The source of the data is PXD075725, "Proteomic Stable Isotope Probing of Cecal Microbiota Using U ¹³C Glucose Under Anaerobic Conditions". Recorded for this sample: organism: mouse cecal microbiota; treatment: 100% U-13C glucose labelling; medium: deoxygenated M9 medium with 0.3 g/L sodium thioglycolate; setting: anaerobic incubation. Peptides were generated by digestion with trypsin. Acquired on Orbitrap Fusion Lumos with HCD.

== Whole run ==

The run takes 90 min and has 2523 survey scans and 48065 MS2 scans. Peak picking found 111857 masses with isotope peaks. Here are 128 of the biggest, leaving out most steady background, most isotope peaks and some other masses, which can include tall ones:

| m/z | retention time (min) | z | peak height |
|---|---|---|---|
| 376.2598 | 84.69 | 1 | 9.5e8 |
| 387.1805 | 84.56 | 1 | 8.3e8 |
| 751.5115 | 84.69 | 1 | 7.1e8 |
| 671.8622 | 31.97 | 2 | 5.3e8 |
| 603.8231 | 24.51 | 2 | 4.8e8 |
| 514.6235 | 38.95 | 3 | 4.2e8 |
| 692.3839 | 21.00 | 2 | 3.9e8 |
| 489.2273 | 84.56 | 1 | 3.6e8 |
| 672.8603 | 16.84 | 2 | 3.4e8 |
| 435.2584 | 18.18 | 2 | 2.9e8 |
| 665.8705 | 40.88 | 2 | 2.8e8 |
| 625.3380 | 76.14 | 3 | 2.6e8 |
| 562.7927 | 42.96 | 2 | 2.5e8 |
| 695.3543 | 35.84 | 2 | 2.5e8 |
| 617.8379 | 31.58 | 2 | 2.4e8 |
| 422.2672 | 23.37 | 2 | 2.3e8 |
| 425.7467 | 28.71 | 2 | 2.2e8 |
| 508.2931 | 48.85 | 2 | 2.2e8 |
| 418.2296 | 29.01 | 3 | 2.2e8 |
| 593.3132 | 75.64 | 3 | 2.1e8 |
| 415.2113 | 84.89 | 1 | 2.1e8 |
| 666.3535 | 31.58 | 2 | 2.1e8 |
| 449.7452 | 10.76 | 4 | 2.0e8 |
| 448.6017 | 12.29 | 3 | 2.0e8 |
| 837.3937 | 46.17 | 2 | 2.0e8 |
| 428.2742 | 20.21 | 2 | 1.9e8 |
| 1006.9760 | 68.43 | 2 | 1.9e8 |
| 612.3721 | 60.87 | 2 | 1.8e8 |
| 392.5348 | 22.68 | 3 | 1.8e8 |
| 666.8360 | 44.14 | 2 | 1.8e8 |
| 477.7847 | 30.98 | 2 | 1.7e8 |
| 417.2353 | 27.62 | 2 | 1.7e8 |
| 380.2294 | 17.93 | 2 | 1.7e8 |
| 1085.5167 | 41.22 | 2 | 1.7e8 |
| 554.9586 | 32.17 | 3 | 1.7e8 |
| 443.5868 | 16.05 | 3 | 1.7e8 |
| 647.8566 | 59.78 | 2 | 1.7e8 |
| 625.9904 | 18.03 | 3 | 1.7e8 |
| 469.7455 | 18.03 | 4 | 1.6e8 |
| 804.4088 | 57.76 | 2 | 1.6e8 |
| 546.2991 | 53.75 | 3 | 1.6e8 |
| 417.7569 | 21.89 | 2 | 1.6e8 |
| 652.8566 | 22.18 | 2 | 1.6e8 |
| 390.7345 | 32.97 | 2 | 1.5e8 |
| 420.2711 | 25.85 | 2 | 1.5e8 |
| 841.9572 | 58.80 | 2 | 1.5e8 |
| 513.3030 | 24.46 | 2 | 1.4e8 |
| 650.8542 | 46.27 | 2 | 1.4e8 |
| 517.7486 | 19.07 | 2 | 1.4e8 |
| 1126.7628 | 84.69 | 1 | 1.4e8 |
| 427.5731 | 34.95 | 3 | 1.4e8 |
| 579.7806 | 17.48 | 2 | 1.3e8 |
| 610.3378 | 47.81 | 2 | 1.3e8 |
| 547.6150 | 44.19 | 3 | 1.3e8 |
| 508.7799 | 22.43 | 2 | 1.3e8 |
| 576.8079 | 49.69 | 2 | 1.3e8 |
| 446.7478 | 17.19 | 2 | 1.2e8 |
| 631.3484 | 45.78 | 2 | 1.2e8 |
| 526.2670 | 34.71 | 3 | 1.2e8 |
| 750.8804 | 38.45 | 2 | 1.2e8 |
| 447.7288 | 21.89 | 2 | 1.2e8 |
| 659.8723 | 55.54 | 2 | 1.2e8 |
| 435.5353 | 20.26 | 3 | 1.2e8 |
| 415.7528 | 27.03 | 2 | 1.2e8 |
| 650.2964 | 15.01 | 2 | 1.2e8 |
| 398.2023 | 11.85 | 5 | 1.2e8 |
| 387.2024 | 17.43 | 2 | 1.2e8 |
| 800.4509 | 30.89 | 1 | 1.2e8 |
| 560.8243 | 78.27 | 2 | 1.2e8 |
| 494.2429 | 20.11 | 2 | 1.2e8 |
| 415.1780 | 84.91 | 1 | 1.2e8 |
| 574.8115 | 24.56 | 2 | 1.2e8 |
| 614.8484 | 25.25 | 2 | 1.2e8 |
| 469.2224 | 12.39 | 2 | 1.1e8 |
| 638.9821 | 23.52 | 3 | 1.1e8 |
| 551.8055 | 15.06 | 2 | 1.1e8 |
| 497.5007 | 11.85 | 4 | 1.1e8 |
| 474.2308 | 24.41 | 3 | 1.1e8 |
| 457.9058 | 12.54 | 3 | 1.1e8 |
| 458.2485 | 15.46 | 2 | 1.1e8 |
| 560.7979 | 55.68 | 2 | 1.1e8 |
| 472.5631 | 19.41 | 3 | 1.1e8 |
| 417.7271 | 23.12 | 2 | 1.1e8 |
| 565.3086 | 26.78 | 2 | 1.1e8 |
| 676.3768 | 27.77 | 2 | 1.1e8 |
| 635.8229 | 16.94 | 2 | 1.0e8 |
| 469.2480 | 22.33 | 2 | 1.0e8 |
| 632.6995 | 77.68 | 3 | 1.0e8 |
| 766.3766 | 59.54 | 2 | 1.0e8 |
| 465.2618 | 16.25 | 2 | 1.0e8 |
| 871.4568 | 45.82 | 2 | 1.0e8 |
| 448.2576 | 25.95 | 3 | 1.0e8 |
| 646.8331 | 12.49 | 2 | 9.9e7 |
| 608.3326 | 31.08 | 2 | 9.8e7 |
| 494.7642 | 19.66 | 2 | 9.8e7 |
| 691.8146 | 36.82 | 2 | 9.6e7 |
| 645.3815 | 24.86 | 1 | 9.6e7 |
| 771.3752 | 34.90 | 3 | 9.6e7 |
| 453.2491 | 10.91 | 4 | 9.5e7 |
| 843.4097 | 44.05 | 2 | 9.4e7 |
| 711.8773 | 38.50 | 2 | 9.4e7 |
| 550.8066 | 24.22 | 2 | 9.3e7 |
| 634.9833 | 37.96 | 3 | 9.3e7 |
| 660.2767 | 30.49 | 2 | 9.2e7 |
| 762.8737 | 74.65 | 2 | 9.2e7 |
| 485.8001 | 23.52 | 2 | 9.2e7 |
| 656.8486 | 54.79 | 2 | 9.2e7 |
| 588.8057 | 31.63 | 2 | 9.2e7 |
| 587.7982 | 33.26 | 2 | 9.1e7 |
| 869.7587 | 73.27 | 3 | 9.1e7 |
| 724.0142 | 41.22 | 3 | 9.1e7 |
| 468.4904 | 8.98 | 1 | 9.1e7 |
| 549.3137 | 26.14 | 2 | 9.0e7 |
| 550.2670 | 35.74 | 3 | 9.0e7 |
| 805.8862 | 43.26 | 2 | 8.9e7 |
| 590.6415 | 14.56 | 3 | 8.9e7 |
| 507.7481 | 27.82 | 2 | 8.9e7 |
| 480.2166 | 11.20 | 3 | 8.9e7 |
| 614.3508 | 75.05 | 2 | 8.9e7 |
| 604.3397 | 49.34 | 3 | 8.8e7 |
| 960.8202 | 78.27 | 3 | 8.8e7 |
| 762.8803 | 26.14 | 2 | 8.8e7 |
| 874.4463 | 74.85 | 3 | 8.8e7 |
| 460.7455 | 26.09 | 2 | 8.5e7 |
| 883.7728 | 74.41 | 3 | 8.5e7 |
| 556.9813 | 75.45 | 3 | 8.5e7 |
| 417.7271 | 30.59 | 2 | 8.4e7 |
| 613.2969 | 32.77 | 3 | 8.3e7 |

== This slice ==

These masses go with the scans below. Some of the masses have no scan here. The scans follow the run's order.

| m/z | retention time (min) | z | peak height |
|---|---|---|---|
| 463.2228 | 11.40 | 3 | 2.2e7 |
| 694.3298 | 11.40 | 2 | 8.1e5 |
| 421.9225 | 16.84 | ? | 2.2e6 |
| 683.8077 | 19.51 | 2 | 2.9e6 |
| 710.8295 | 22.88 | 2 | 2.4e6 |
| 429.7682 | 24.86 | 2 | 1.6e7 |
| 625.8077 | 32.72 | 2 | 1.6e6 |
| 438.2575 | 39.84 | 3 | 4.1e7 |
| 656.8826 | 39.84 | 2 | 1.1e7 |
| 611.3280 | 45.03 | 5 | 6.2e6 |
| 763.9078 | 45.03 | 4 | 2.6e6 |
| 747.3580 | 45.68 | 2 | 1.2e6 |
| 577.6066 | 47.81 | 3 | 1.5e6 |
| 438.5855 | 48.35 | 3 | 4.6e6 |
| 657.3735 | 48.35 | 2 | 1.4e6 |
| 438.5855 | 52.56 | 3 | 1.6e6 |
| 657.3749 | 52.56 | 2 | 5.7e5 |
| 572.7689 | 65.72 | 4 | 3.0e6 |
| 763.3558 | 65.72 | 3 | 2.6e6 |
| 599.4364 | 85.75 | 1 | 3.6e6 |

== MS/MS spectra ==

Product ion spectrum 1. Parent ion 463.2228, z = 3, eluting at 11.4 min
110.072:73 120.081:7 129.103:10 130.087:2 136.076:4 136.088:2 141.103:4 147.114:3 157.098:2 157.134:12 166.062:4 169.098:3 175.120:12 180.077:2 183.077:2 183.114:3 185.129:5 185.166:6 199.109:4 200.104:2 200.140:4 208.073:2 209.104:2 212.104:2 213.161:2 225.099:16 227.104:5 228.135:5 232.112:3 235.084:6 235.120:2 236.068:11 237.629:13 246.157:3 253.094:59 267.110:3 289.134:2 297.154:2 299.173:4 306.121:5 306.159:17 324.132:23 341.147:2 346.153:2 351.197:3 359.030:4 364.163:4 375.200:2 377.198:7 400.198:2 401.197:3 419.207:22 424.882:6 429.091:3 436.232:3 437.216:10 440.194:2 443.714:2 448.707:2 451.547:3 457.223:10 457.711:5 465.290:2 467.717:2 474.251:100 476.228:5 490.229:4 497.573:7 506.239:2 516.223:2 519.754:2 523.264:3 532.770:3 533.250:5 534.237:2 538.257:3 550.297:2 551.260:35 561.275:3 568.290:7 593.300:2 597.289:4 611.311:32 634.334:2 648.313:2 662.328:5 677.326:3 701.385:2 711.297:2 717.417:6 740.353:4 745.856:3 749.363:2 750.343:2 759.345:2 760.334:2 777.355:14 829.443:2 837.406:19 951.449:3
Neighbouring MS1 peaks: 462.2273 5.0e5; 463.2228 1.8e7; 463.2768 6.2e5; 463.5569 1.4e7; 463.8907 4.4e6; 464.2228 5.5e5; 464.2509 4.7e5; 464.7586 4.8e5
What each peak is: {"y1 +R": 175.120, "y2 +M": 306.159, "y3 +A": 377.198, "y4 +P": 474.251, "y4 2+": 237.629, "y5 +H": 611.311, "y6 +E": 740.353, "y7 +P": 837.406, "y7 2+": 419.207, "y8 +N": 951.449, "y8 2+": 476.228, "y9 2+ +L": 532.770, "y10 2+ +A": 568.290, "y11 3+ +H": 424.882, "b2 +DH": 253.094, "b3 +A": 324.132, "b4 +L": 437.216, "b5 +N": 551.260, "b6 +P": 648.313, "b7 +E": 777.355, "b8 2+ +H": 457.711, "b9 2+ +P": 506.239, "y2-NH3": 289.134, "y8-NH3 2+": 467.717, "b2-H2O": 235.084, "b3-H2O": 306.121, "b5-H2O": 533.250, "b5-NH3": 534.237, "b7-H2O": 759.345, "b7-NH3": 760.334, "b8-H2O 2+": 448.707, "a2": 225.099, "a5": 523.264, "a7": 749.363, "prec-H2O 3+": 457.223, "PA-CO internal": 141.103, "AL-CO internal": 157.134, "PA internal": 169.098, "AL internal": 185.129, "PE-CO internal": 199.109, "LN-CO internal": 200.140, "HA internal": 209.104, "NP internal": 212.104, "PE internal": 227.104, "LN internal": 228.135, "HP internal": 235.120, "EH internal": 267.110, "ALN internal": 299.173, "NPE internal": 341.147, "PEH-H2O internal": 346.153, "PEH internal": 364.163, "HALN internal": 436.232, "imm H": 110.072}
Possible sequences:
  DHALNPEHPAMR [very strong, 99%]

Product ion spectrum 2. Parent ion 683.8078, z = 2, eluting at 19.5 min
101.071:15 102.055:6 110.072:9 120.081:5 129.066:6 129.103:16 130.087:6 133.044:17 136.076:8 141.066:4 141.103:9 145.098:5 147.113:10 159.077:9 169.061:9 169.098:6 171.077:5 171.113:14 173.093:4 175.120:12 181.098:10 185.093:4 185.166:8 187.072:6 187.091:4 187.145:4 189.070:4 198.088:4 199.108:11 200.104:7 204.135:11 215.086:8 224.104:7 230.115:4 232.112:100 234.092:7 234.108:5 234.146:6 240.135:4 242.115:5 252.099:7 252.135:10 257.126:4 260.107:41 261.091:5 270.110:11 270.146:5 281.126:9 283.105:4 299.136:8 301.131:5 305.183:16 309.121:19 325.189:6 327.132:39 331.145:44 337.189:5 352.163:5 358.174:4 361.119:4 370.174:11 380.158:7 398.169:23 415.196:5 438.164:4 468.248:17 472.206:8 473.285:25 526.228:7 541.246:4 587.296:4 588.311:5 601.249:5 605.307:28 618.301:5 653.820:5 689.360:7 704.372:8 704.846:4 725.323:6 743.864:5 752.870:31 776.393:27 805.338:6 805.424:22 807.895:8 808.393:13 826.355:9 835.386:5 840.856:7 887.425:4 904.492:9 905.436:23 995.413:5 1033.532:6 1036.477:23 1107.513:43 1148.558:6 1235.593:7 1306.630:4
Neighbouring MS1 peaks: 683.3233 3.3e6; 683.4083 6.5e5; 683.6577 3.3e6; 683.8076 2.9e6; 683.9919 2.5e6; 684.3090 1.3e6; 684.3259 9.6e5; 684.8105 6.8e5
What each peak is: {"y1 +R": 175.120, "y4 +GLQ": 473.285, "y5 +D": 588.311, "y6 +T": 689.360, "y7 +S": 776.393, "y8 +E": 905.436, "y9 +M": 1036.477, "y10 +A": 1107.513, "b2 +C[+57.0215]V": 260.107, "b3 +A": 331.145, "y8-H2O": 887.425, "a1": 133.044, "a2": 232.112, "imm Q": 101.071, "imm E": 102.055}
Possible sequences:
  C[+57.0215]VAMESTDGLQR [very strong, 99%]
Probably mixed in: EGTGAQPTASDEVTVHYTGK (3+, m/z 683.32): y1 147.113, b2 187.072, y2 204.135, y3 305.183, y4 468.248, y5 605.307, y6 704.372, y7 805.424, y8 904.492, y9 1033.532, y10 1148.558, y11 1235.593, y12 1306.630

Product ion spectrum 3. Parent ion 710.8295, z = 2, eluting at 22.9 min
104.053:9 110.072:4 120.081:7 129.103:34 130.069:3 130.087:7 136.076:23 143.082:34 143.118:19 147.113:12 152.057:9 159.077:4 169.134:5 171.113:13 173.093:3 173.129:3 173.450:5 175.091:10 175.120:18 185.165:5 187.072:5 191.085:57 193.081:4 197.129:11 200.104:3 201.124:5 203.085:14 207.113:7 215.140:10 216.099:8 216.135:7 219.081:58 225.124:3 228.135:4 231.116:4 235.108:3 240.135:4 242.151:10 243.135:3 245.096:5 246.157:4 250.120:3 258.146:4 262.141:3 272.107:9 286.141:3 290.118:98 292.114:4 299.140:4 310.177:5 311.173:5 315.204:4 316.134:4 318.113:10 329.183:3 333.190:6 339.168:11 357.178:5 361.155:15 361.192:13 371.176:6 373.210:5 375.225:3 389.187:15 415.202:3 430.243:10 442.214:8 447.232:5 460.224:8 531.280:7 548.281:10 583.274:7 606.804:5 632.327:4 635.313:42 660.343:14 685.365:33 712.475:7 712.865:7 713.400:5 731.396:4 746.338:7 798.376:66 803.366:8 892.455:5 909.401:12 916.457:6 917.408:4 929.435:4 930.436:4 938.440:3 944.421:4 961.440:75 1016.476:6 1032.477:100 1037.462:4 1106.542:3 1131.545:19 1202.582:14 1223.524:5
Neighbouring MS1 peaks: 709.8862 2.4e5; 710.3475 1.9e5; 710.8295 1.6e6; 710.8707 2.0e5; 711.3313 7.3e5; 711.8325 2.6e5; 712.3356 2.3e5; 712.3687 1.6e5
What each peak is: {"y1 +R": 175.120, "y2 +A": 246.157, "y3 +S": 333.190, "y4 +N": 447.232, "y5 +T": 548.281, "y6 +S": 635.313, "y7 +Y": 798.376, "y8 +Y": 961.440, "y9 +A": 1032.477, "y10 +V": 1131.545, "y11 +A": 1202.582, "b2 +SM": 219.081, "b3 +A": 290.118, "b4 +V": 389.187, "b5 +A": 460.224, "y8-NH3": 944.421, "b3-H2O": 272.107, "b4-H2O": 371.176, "b5-H2O": 442.214, "a2": 191.085, "a4": 361.192, "AV-CO internal": 143.118, "SA internal": 159.077, "AV internal": 171.113, "MA-CO internal": 175.091, "MA internal": 203.085, "AY-CO internal": 207.113, "TN internal": 216.099, "AY internal": 235.108, "AVA internal": 242.151, "imm M": 104.053, "imm Y": 136.076}
Possible sequences:
  SMAVAYYSTNSAR [very strong, 99%]

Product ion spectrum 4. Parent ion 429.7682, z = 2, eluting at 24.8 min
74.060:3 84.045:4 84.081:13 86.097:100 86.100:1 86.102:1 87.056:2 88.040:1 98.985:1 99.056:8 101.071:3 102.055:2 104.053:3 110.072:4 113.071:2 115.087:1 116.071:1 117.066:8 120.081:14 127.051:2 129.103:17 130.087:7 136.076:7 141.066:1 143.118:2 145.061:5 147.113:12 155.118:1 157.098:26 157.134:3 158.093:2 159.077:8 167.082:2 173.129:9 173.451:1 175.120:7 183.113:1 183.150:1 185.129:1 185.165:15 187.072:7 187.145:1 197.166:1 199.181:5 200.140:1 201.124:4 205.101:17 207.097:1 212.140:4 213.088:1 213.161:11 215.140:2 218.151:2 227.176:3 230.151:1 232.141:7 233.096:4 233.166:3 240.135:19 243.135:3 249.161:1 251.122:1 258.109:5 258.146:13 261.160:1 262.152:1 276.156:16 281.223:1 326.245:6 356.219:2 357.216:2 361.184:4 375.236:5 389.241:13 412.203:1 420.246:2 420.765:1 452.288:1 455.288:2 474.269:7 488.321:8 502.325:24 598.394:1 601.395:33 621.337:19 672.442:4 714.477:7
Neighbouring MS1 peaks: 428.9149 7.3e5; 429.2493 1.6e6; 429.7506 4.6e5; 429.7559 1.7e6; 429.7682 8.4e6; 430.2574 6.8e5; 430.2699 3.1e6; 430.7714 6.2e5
What each peak is: {"y1 +K": 147.113, "y2 +E": 276.156, "y3 +I": 389.241, "y4 +L": 502.325, "y5 +V": 601.395, "y6 +I": 714.477, "b2 +GS": 145.061, "b3 +I": 258.146, "b4 +V": 357.216, "y1-H2O": 129.103, "y1-NH3": 130.087, "b2-H2O": 127.051, "b3-H2O": 240.135, "b5-H2O": 452.288, "a2": 117.066, "a3": 230.151, "prec-H2O 2+": 420.765, "SI-CO internal": 173.129, "SI-H2O internal": 183.113, "IV-CO internal": 185.165, "LI-CO internal": 199.181, "SI internal": 201.124, "IV internal": 213.161, "IE-CO internal": 215.140, "LI internal": 227.176, "IE internal": 243.135, "IVL internal": 326.245, "LIE internal": 356.219, "VLIE internal": 455.288, "imm E-H2O": 84.045, "imm K-NH3": 84.081, "imm L/I": 86.097, "imm E": 102.055}
Possible sequences:
  GSIVLIEK [moderate, 75%]
  GSIVIIEK [very weak, 20%]

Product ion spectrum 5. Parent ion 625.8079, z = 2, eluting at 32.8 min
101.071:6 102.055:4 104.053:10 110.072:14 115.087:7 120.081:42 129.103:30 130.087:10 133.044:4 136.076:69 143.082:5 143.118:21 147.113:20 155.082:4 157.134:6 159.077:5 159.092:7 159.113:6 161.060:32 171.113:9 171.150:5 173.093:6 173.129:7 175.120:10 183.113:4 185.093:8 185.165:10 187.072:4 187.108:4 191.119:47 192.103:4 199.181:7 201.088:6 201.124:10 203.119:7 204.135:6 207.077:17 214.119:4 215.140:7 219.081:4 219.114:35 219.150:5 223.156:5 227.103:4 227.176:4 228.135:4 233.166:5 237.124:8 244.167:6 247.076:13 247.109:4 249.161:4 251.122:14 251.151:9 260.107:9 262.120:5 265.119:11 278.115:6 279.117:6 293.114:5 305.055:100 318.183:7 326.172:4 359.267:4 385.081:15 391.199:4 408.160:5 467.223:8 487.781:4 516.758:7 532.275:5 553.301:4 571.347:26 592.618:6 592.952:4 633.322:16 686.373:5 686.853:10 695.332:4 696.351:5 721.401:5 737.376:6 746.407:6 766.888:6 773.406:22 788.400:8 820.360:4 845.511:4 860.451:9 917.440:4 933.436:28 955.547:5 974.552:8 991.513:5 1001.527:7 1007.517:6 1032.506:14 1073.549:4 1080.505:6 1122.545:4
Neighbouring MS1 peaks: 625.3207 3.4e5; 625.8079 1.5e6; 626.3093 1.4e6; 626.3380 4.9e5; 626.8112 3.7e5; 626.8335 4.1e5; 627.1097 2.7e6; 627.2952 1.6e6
What each peak is: {"y1 +K": 147.113, "y3 +LV": 359.267, "y5 +PD": 571.347, "y6 +D": 686.373, "y7 +S": 773.406, "y8 +C[+57.0215]": 933.436, "y8 2+": 467.223, "y9 +V": 1032.506, "y9 2+": 516.758, "b2 +AF": 219.114, "b3 +V": 318.183, "y1-H2O": 129.103, "y1-NH3": 130.087, "a2": 191.119, "PDL internal": 326.172, "imm F": 120.081, "imm C(cam)": 133.044}
Possible sequences:
  AFVC[+57.0215]SDPDLVK [very strong, 99%]

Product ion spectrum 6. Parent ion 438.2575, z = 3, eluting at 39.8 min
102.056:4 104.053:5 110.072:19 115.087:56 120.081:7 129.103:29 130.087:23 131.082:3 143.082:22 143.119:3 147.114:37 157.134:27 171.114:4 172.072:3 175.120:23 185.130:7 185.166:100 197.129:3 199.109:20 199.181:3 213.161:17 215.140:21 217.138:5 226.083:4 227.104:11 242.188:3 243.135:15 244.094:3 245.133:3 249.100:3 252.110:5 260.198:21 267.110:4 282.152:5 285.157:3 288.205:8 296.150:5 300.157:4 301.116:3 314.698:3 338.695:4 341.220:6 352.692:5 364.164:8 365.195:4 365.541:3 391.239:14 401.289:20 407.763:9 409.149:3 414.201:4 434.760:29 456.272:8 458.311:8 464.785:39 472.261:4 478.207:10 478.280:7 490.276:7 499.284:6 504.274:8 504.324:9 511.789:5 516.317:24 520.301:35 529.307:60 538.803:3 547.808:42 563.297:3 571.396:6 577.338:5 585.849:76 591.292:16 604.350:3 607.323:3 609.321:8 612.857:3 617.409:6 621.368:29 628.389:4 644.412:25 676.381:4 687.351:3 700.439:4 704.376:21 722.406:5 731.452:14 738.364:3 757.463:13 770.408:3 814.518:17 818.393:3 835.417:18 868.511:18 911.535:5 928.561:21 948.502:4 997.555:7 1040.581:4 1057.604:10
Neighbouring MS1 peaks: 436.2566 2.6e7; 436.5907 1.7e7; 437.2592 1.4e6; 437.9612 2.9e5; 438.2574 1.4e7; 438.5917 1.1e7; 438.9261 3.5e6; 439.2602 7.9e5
What each peak is: {"y1 +R": 175.120, "y2 +I": 288.205, "y3 +I": 401.289, "y4 +D": 516.317, "y5 +K": 644.412, "y7 +GL": 814.518, "y7 2+": 407.763, "y8 +N": 928.561, "y8 2+": 464.785, "y9 +E": 1057.604, "y9 2+": 529.307, "y10 2+ +I": 585.849, "y11 2+ +A": 621.368, "b2 +AA": 143.082, "y8-NH3": 911.535, "y8-NH3 2+": 456.272, "y9-NH3": 1040.581, "y9-H2O 2+": 520.301, "y10-NH3 2+": 577.338, "y11-NH3 2+": 612.857, "a2": 115.087, "NGL internal": 285.157, "ENG internal": 301.116, "IENG internal": 414.201, "imm E": 102.056}
Possible sequences:
  AAIENGLKDIIR [very strong, 99%]

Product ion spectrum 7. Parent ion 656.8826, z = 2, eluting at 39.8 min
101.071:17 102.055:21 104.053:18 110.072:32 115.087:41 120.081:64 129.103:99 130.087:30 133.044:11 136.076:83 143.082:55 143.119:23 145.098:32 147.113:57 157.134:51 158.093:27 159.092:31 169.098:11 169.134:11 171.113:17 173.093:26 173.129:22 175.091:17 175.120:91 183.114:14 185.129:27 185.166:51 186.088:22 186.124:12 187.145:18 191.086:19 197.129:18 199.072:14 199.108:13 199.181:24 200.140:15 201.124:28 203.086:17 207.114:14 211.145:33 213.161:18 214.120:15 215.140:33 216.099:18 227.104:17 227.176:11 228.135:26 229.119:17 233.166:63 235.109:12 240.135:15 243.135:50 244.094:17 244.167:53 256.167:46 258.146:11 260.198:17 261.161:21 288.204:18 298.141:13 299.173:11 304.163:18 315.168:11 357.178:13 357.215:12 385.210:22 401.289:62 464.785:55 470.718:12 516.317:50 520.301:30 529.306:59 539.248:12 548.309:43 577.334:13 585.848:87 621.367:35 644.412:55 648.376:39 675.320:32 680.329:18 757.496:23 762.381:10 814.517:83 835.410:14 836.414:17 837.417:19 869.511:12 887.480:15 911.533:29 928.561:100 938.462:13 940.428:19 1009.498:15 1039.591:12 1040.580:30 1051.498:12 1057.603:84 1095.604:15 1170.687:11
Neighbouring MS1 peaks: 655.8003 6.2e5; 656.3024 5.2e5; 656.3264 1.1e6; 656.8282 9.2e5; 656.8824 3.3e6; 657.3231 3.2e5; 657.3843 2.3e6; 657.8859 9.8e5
The same neutral mass as scan 6, at another charge and at about the same time. Recurring here: that scan's y5, y7, y8, y8 2+, y9, y9 2+, y10 2+ and y11 2+.
What each peak is: {"y1 +R": 175.120, "y2 +I": 288.204, "y3 +I": 401.289, "y4 +D": 516.317, "y5 +K": 644.412, "y6 +L": 757.496, "y7 +G": 814.517, "y8 +N": 928.561, "y8 2+": 464.785, "y9 +E": 1057.603, "y9 2+": 529.306, "y10 +I": 1170.687, "y10 2+": 585.848, "y11 2+ +A": 621.367, "b2 +AA": 143.082, "b3 +I": 256.167, "b4 +E": 385.210, "y1-NH3": 158.093, "y8-NH3": 911.533, "y9-H2O": 1039.591, "y9-NH3": 1040.580, "y9-H2O 2+": 520.301, "y10-NH3 2+": 577.334, "b6-NH3": 539.248, "a2": 115.087, "a4": 357.215, "prec-NH3 2+": 648.376, "IEN internal": 357.178, "imm E": 102.055}
Possible sequences:
  AAIENGLKDIIR [very strong, 99%]

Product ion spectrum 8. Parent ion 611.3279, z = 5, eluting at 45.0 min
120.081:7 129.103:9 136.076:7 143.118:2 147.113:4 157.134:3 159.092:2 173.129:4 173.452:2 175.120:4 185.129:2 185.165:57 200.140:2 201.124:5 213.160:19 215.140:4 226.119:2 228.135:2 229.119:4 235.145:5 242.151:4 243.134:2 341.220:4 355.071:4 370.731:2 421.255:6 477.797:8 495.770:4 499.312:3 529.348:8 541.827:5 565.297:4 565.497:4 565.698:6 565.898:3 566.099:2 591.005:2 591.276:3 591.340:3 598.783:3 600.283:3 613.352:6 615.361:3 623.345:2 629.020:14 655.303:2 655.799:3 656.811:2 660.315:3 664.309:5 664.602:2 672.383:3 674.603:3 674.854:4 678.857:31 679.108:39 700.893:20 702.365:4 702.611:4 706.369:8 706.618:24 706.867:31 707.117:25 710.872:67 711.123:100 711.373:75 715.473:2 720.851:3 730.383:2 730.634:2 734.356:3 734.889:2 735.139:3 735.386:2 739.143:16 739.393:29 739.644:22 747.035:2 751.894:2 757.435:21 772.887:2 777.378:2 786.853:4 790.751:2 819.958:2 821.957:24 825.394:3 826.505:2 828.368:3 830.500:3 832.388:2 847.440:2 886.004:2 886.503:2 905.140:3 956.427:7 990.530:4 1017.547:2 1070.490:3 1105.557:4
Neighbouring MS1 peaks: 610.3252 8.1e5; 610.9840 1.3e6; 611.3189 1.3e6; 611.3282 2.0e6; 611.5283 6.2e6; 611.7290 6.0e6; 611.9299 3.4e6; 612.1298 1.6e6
What each peak is: {"y1 +R": 175.120, "y4 +PAR": 499.312, "y7 2+ +GIA": 370.731, "y8 2+ +T": 421.255, "y9 2+ +L": 477.797, "y10 2+ +Q": 541.827, "y11 2+ +F": 615.361, "y12 2+ +N": 672.383, "y13 2+ +G": 700.893, "y14 2+ +L": 757.435, "y15 2+ +E": 821.957, "y16 2+ +K": 886.004, "y16 3+": 591.005, "y17 3+ +N": 629.020, "y22 3+": 790.751, "b2 +VL": 213.160, "b3 +Q": 341.220, "a2": 185.165, "GIA internal": 242.151, "imm F": 120.081, "y16 3+ isotope": 591.340, "y16 2+ isotope": 886.503}
Possible sequences:
  VLQGERPMAADNKELGNFQLTGIAPARR [very strong, 99%]

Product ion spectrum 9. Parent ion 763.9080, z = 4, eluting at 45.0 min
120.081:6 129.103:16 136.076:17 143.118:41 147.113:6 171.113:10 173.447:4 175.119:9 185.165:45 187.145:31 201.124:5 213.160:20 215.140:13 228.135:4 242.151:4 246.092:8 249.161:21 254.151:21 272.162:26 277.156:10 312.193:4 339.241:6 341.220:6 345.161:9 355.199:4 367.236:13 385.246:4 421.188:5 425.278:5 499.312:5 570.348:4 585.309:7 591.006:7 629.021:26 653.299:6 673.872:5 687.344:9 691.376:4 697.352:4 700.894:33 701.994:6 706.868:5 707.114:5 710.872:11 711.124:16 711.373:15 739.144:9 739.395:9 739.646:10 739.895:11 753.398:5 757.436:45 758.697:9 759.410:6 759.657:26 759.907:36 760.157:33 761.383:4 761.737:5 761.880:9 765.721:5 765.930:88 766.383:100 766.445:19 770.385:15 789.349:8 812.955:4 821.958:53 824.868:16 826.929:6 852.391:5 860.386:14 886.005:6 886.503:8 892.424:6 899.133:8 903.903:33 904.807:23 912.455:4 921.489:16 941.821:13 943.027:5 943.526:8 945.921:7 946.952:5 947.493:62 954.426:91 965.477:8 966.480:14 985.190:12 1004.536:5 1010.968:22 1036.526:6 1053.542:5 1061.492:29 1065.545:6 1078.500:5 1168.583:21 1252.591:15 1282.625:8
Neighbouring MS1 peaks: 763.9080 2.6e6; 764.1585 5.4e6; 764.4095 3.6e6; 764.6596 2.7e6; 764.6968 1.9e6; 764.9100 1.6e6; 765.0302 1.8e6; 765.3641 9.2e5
Same neutral mass as scan 8, at another charge and at about the same time. Recurring here: scan 8's y1, y4, y13 2+, y14 2+, y15 2+, y16 2+, y16 3+ and y17 3+.
What each peak is: {"y1 +R": 175.119, "y4 +PAR": 499.312, "y5 +A": 570.348, "y13 2+": 700.894, "y14 2+ +L": 757.436, "y15 2+ +E": 821.958, "y16 2+ +K": 886.005, "y16 3+": 591.006, "y17 2+ +N": 943.027, "y17 3+": 629.021, "y25 3+": 904.807, "y26 3+ +Q": 947.493, "y26 4+": 710.872, "y27 3+ +L": 985.190, "y27 4+": 739.144, "b2 +VL": 213.160, "b3 +Q": 341.220, "b11": 1168.583, "b12 +N": 1282.625, "b14 2+ +KE": 770.385, "b15 2+ +L": 826.929, "b17 2+ +GN": 912.455, "y15-H2O 2+": 812.955, "b10-NH3": 1036.526, "b13-NH3 2+": 697.352, "b14-H2O 2+": 761.383, "a2": 185.165, "prec-H2O 4+": 759.410, "prec-NH3 4+": 759.657, "GIA internal": 242.151, "LTG-H2O internal": 254.151, "LTG internal": 272.162, "LTGI internal": 385.246, "imm F": 120.081, "y26 4+ isotope": 711.124, "y26 4+ 2nd isotope": 711.373, "y27 4+ isotope": 739.395, "y27 4+ 2nd isotope": 739.646, "y27 4+ 3rd isotope": 739.895, "prec-NH3 4+ isotope": 759.907, "prec-NH3 4+ 2nd isotope": 760.157, "y16 2+ isotope": 886.503, "y17 2+ isotope": 943.526}
Possible sequences:
  VLQGERPMAADNKELGNFQLTGIAPARR [strong, 90%]

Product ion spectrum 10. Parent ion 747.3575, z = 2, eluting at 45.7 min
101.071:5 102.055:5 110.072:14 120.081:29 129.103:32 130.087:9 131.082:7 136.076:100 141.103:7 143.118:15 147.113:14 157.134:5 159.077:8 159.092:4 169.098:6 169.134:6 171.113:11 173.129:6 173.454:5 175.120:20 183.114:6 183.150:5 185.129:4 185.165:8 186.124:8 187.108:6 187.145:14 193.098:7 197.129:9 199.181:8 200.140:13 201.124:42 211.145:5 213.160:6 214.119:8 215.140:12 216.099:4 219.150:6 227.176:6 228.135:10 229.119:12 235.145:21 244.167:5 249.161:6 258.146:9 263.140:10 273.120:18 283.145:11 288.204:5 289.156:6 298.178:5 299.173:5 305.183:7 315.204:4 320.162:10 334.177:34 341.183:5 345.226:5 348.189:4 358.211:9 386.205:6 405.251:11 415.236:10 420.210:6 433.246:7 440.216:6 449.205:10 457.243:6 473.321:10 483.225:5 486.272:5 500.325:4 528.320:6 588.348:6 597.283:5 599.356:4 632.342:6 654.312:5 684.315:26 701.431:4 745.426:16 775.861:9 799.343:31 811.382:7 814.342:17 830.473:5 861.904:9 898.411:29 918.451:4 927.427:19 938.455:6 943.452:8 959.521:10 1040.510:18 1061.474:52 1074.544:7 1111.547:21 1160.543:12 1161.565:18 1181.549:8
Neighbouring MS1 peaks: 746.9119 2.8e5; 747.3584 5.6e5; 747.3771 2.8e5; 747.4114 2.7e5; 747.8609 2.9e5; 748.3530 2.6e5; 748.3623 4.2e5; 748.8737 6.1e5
What each peak is: {"y1 +R": 175.120, "y5": 597.283, "y6 +S": 684.315, "y7 +D": 799.343, "y8 +V": 898.411, "y9 +Y": 1061.474, "y10 +V": 1160.543, "b2 +IG": 171.113, "b3 +Y": 334.177, "b4 +V": 433.246, "b4-H2O": 415.236, "a2": 143.118, "a4": 405.251, "SGA internal": 216.099, "GYV internal": 320.162, "GYVY internal": 483.225, "imm Y": 136.076}
Possible sequences:
  IGYVYVDSGAMYR [very strong, 99%]

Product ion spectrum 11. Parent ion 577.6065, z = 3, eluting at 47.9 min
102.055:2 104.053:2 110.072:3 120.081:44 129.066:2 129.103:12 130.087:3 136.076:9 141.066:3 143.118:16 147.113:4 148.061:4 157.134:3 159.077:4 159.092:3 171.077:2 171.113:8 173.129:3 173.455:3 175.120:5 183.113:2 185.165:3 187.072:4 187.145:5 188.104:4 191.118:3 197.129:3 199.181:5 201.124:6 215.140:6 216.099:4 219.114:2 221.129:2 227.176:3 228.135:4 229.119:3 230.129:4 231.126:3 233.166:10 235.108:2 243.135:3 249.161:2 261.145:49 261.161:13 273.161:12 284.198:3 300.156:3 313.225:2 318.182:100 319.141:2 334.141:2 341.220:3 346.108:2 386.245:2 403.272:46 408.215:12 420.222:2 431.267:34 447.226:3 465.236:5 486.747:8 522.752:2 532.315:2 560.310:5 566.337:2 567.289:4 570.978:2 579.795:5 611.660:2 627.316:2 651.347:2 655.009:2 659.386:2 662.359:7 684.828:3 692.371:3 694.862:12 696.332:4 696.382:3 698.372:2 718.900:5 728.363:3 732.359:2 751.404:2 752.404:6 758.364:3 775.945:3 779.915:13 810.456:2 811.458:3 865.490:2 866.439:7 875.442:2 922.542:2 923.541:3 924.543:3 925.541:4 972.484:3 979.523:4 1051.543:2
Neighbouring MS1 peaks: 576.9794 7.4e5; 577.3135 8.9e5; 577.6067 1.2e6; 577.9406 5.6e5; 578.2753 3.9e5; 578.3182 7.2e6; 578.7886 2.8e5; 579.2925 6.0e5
What each peak is: {"y1 +K": 147.113, "y3 +KQ": 403.272, "y4 +Y": 566.337, "y6 +DA": 752.404, "y7 +I": 865.490, "y9 +DA": 1051.543, "y11 2+ +AM": 627.316, "y12 2+ +D": 684.828, "y13 2+ +F": 758.364, "b2 +NT": 216.099, "y1-H2O": 129.103, "y1-NH3": 130.087, "y3-NH3": 386.245, "a2": 188.104, "DAI internal": 300.156, "FDA internal": 334.141, "YKQ internal": 420.222, "imm M": 104.053, "imm F": 120.081, "imm Y": 136.076}
Possible sequences:
  NTFDAMDAIDAYKQK [very strong, 99%]

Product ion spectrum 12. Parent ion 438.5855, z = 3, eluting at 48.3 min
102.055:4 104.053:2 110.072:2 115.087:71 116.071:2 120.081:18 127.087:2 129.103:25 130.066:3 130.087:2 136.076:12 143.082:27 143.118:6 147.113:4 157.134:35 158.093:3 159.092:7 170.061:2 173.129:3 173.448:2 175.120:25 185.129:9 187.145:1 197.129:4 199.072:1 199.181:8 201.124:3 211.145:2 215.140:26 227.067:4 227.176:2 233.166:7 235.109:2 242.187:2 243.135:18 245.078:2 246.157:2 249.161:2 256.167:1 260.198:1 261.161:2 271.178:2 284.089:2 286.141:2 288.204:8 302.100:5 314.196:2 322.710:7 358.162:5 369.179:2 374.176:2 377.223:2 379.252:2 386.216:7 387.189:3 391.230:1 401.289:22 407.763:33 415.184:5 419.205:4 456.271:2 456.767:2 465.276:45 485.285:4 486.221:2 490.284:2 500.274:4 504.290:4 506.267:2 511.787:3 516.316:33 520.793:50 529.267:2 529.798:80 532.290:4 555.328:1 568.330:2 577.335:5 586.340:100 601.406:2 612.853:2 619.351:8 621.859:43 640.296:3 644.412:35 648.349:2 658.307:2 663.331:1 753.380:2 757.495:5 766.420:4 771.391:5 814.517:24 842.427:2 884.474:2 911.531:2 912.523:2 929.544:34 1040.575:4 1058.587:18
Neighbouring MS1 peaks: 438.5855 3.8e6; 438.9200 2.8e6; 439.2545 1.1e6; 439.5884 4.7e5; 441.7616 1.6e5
Relative to scan 6, the neutral mass is about 0.98 Da heavier. Recurring here: scan 6's b2, y1, y2, y3, y4, y5, y7 and y7 2+. Shifted by that mass, divided by the ion's charge: scan 6's y8 to 929.544, y8 2+ to 465.276, y9 to 1058.587, y9 2+ to 529.798, y10 2+ to 586.340.
What each peak is: {"y1 +R": 175.120, "y2 +I": 288.204, "y3 +I": 401.289, "y4 +D": 516.316, "y5 +K": 644.412, "y5 2+": 322.710, "y6 +L": 757.495, "y6 2+": 379.252, "y7 +G": 814.517, "y7 2+": 407.763, "y8 +N[+0.9840]": 929.544, "y8 2+": 465.276, "y9 +E": 1058.587, "y9 2+": 529.798, "y10 2+ +I": 586.340, "y10 3+": 391.230, "y11 2+ +A": 621.859, "b2 +AA": 143.082, "b3 +I": 256.167, "y1-NH3": 158.093, "y2-NH3": 271.178, "y5-NH3 2+": 314.196, "y8-H2O": 911.531, "y8-NH3": 912.523, "y8-H2O 2+": 456.271, "y8-NH3 2+": 456.767, "y9-H2O": 1040.575, "y9-H2O 2+": 520.793, "y10-H2O 2+": 577.335, "y11-H2O 2+": 612.853, "a2": 115.087, "AI-CO internal": 157.134, "AI internal": 185.129, "II-CO internal": 199.181, "IE-CO internal": 215.140, "EN[+0.9840]-H2O internal": 227.067, "II internal": 227.176, "LK internal": 242.187, "IE internal": 243.135, "EN[+0.9840] internal": 245.078, "EN[+0.9840]G-H2O internal": 284.089, "N[+0.9840]GL internal": 286.141, "EN[+0.9840]G internal": 302.100, "IEN[+0.9840] internal": 358.162, "IEN[+0.9840]G internal": 415.184, "imm E": 102.055}
Possible sequences:
  AAIEN[+0.9840]GLKDIIR [very strong, 99%]

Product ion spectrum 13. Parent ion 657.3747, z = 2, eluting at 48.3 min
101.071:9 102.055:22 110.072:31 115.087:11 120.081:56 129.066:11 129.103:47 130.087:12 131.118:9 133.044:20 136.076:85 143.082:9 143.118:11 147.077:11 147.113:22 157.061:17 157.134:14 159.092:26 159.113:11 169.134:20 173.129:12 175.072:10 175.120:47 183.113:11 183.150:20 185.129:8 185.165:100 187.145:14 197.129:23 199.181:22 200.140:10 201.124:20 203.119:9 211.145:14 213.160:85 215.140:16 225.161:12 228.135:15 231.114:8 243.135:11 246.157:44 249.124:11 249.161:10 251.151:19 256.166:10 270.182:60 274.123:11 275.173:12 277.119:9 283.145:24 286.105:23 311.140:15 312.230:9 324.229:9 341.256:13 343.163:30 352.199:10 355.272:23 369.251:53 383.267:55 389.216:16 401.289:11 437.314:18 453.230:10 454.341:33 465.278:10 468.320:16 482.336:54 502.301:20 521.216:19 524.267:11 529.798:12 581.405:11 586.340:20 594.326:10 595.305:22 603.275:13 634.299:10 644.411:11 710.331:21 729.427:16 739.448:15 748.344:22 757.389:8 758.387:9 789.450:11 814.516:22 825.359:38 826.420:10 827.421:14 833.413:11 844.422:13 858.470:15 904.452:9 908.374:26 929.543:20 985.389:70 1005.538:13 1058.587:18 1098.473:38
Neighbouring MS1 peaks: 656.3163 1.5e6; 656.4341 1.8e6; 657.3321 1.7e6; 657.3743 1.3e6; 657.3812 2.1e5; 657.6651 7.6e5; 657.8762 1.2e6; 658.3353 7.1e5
Same neutral mass as scan 12, at another charge and at about the same time. Recurring here: scan 12's y3, y5, y7, y8, y8 2+, y9, y9 2+ and y10 2+.
What each peak is: {"y1 +R": 175.120, "y3 +II": 401.289, "y5 +KD": 644.411, "y7 +GL": 814.516, "y8 +N[+0.9840]": 929.543, "y8 2+": 465.278, "y9 +E": 1058.587, "y9 2+": 529.798, "y10 2+ +I": 586.340, "b2 +AA": 143.082, "b3 +I": 256.166, "a2": 115.087, "imm E": 102.055}
Possible sequences:
  AAIEN[+0.9840]GLKDIIR [strong, 85%]

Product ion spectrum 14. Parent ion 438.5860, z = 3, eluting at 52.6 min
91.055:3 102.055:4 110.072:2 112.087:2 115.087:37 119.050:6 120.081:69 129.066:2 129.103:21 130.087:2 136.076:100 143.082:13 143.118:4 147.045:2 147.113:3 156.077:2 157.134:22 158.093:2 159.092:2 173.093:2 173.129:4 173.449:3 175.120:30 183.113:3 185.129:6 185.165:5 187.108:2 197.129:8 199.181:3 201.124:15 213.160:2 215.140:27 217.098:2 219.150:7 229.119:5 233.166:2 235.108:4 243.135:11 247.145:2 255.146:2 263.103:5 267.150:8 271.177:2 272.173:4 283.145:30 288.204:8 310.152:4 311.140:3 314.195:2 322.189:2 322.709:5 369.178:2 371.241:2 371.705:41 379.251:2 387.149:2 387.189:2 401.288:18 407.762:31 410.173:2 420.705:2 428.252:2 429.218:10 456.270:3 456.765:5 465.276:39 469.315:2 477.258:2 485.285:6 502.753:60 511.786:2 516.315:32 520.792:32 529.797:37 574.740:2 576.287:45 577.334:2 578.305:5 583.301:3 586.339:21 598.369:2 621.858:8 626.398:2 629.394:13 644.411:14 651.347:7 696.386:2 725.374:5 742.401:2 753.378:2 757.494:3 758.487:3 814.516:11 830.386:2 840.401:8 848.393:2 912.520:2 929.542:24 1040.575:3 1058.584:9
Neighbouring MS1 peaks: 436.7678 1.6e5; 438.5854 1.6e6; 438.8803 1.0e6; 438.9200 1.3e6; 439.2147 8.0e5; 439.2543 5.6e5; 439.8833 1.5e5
Same neutral mass as scan 13, in a different charge state, but 4 min later. Shared peaks include scan 13's y3, y5, y7, y8, y8 2+, y9, y9 2+ and y10 2+.
What each peak is: {"y1 +R": 175.120, "y2 +I": 288.204, "y3 +I": 401.288, "y4 +D": 516.315, "y5 +K": 644.411, "y5 2+": 322.709, "y6 +L": 757.494, "y6 2+": 379.251, "y7 +G": 814.516, "y7 2+": 407.762, "y8 +N[+0.9840]": 929.542, "y8 2+": 465.276, "y9 +E": 1058.584, "y9 2+": 529.797, "y10 2+ +I": 586.339, "y11 2+ +A": 621.858, "b2 +AA": 143.082, "y1-NH3": 158.093, "y2-NH3": 271.177, "y5-H2O": 626.398, "y5-NH3 2+": 314.195, "y8-NH3": 912.520, "y8-H2O 2+": 456.270, "y8-NH3 2+": 456.765, "y9-H2O": 1040.575, "y9-H2O 2+": 520.792, "y10-H2O 2+": 577.334, "a2": 115.087, "imm E": 102.055, "imm R-NH3": 112.087}
Possible sequences:
  AAIEN[+0.9840]GLKDIIR [very strong, 99%]

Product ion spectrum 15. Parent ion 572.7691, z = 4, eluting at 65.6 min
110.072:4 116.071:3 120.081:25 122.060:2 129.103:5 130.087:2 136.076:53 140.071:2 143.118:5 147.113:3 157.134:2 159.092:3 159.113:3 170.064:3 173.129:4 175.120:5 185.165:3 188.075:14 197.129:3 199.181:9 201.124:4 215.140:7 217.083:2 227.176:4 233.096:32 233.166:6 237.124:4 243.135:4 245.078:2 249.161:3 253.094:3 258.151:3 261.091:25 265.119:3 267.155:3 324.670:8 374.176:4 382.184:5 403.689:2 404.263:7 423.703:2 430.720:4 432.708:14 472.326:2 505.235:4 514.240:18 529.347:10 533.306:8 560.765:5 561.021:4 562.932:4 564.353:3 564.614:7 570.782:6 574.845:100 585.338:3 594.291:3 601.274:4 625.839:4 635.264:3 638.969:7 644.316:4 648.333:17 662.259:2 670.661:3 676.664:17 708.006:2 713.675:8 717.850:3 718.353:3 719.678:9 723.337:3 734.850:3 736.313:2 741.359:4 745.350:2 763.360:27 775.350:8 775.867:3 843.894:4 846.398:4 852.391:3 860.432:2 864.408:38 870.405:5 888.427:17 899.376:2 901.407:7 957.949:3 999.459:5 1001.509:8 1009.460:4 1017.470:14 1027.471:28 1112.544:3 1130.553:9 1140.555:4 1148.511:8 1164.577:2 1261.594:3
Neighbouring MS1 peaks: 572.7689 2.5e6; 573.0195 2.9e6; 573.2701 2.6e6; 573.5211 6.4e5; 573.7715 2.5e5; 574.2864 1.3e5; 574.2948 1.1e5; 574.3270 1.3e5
What each peak is: {"y1 +K": 147.113, "y3 +TR": 404.263, "y4 +E": 533.306, "y4 2+": 267.155, "y5 +D": 648.333, "y5 2+": 324.670, "y6 +D": 763.360, "y6 2+": 382.184, "y7 +T": 864.408, "y7 2+": 432.708, "y8 +Y": 1027.471, "y8 2+": 514.240, "y9 +I": 1140.555, "y9 2+": 570.782, "y10 2+ +F": 644.316, "y11 2+ +F": 717.850, "y13 2+ +HD": 843.894, "y13 3+": 562.932, "y14 2+ +D": 901.407, "y14 3+": 601.274, "y15 2+ +L": 957.949, "y15 3+": 638.969, "y16 3+ +L": 676.664, "y17 3+ +E": 719.678, "b2 +ME": 261.091, "b3 +L": 374.176, "b9": 1148.511, "b10 +I": 1261.594, "y1-H2O": 129.103, "y1-NH3": 130.087, "y4-H2O 2+": 258.151, "y6-H2O": 745.350, "y7-H2O": 846.398, "y7-H2O 2+": 423.703, "y8-H2O": 1009.460, "y8-H2O 2+": 505.235, "a2": 233.096, "LL-CO internal": 199.181, "EL-CO internal": 215.140, "TD internal": 217.083, "LL internal": 227.176, "YT-CO internal": 237.124, "EL internal": 243.135, "DE internal": 245.078, "DH internal": 253.094, "YT internal": 265.119, "imm H": 110.072, "imm F": 120.081, "imm Y": 136.076, "y11 2+ isotope": 718.353}
Possible sequences:
  MELLDHDFFIYTDDETRK [very strong, 99%]

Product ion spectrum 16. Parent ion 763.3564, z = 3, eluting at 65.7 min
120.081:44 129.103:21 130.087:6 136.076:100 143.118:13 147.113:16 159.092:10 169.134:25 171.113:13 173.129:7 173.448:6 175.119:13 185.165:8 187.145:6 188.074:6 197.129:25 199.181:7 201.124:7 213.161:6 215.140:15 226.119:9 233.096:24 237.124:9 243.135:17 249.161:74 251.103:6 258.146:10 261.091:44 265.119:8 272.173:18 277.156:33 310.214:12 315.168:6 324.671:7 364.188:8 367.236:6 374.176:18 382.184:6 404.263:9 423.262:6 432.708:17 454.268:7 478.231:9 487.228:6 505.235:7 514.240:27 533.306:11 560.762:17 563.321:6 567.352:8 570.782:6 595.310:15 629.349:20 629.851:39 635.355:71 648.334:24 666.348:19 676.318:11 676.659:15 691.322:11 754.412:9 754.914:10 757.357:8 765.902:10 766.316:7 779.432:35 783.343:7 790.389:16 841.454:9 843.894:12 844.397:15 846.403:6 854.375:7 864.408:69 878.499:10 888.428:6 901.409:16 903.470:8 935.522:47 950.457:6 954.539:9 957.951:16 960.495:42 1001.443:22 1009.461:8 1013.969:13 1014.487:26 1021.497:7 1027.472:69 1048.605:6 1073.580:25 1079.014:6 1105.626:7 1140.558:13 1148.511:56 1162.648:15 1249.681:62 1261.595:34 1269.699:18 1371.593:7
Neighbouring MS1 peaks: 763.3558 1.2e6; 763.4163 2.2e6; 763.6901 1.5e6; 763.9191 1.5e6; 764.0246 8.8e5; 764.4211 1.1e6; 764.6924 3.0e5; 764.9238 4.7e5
Same neutral mass as scan 15, at another charge and at about the same time. Recurring here: that scan's y8, y8 2+, y9, y9 2+, y13 2+, y14 2+, y15 2+ and y16 3+.
What each peak is: {"y1 +K": 147.113, "y3 +TR": 404.263, "y4 +E": 533.306, "y5 +D": 648.334, "y5 2+": 324.671, "y6 2+ +D": 382.184, "y7 +T": 864.408, "y7 2+": 432.708, "y8 +Y": 1027.472, "y8 2+": 514.240, "y9 +I": 1140.558, "y9 2+": 570.782, "y13 2+": 843.894, "y14 2+ +D": 901.409, "y15 2+ +L": 957.951, "y16 2+ +L": 1014.487, "y16 3+": 676.659, "y17 2+ +E": 1079.014, "b2 +ME": 261.091, "b3 +L": 374.176, "b7": 854.375, "b8 +F": 1001.443, "b9 +F": 1148.511, "b10 +I": 1261.595, "y1-H2O": 129.103, "y1-NH3": 130.087, "y7-H2O": 846.403, "y8-H2O": 1009.461, "y8-H2O 2+": 505.235, "a2": 233.096, "prec-H2O 3+": 757.357, "EL-CO internal": 215.140, "YT-CO internal": 237.124, "EL internal": 243.135, "YT internal": 265.119, "imm F": 120.081, "imm Y": 136.076, "y13 2+ isotope": 844.397}
Possible sequences:
  MELLDHDFFIYTDDETRK [very strong, 99%]
Probably mixed in: IYSGGLGVLAGDYIK (2+, m/z 763.42): b2 277.156, b3 364.188, y3 423.262, b5 478.231, y5 595.310, y6 666.348, y7 779.432, y8 878.499, y9 935.522, y10 1048.605, y11 1105.626, y12 1162.648, y13 1249.681

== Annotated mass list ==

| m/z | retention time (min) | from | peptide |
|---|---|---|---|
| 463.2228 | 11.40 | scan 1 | DHALNPEHPAMR |
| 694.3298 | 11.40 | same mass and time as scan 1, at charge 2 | DHALNPEHPAMR |
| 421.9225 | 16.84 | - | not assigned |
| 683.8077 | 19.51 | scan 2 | C[+57.0215]VAMESTDGLQR |
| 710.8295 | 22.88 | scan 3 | SMAVAYYSTNSAR |
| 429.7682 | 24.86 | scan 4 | GSIVLIEK (I or L uncertain) |
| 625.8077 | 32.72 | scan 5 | AFVC[+57.0215]SDPDLVK |
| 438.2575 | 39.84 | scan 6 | AAIENGLKDIIR |
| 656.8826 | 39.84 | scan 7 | AAIENGLKDIIR |
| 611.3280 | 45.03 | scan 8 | VLQGERPMAADNKELGNFQLTGIAPARR |
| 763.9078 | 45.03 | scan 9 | VLQGERPMAADNKELGNFQLTGIAPARR |
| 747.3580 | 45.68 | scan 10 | IGYVYVDSGAMYR |
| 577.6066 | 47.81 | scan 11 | NTFDAMDAIDAYKQK |
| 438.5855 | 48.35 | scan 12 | AAIEN[+0.9840]GLKDIIR |
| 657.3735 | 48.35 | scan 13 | AAIEN[+0.9840]GLKDIIR |
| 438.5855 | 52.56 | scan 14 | AAIEN[+0.9840]GLKDIIR |
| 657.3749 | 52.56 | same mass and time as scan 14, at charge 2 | AAIEN[+0.9840]GLKDIIR |
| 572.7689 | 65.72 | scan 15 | MELLDHDFFIYTDDETRK |
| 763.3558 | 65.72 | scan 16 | MELLDHDFFIYTDDETRK |
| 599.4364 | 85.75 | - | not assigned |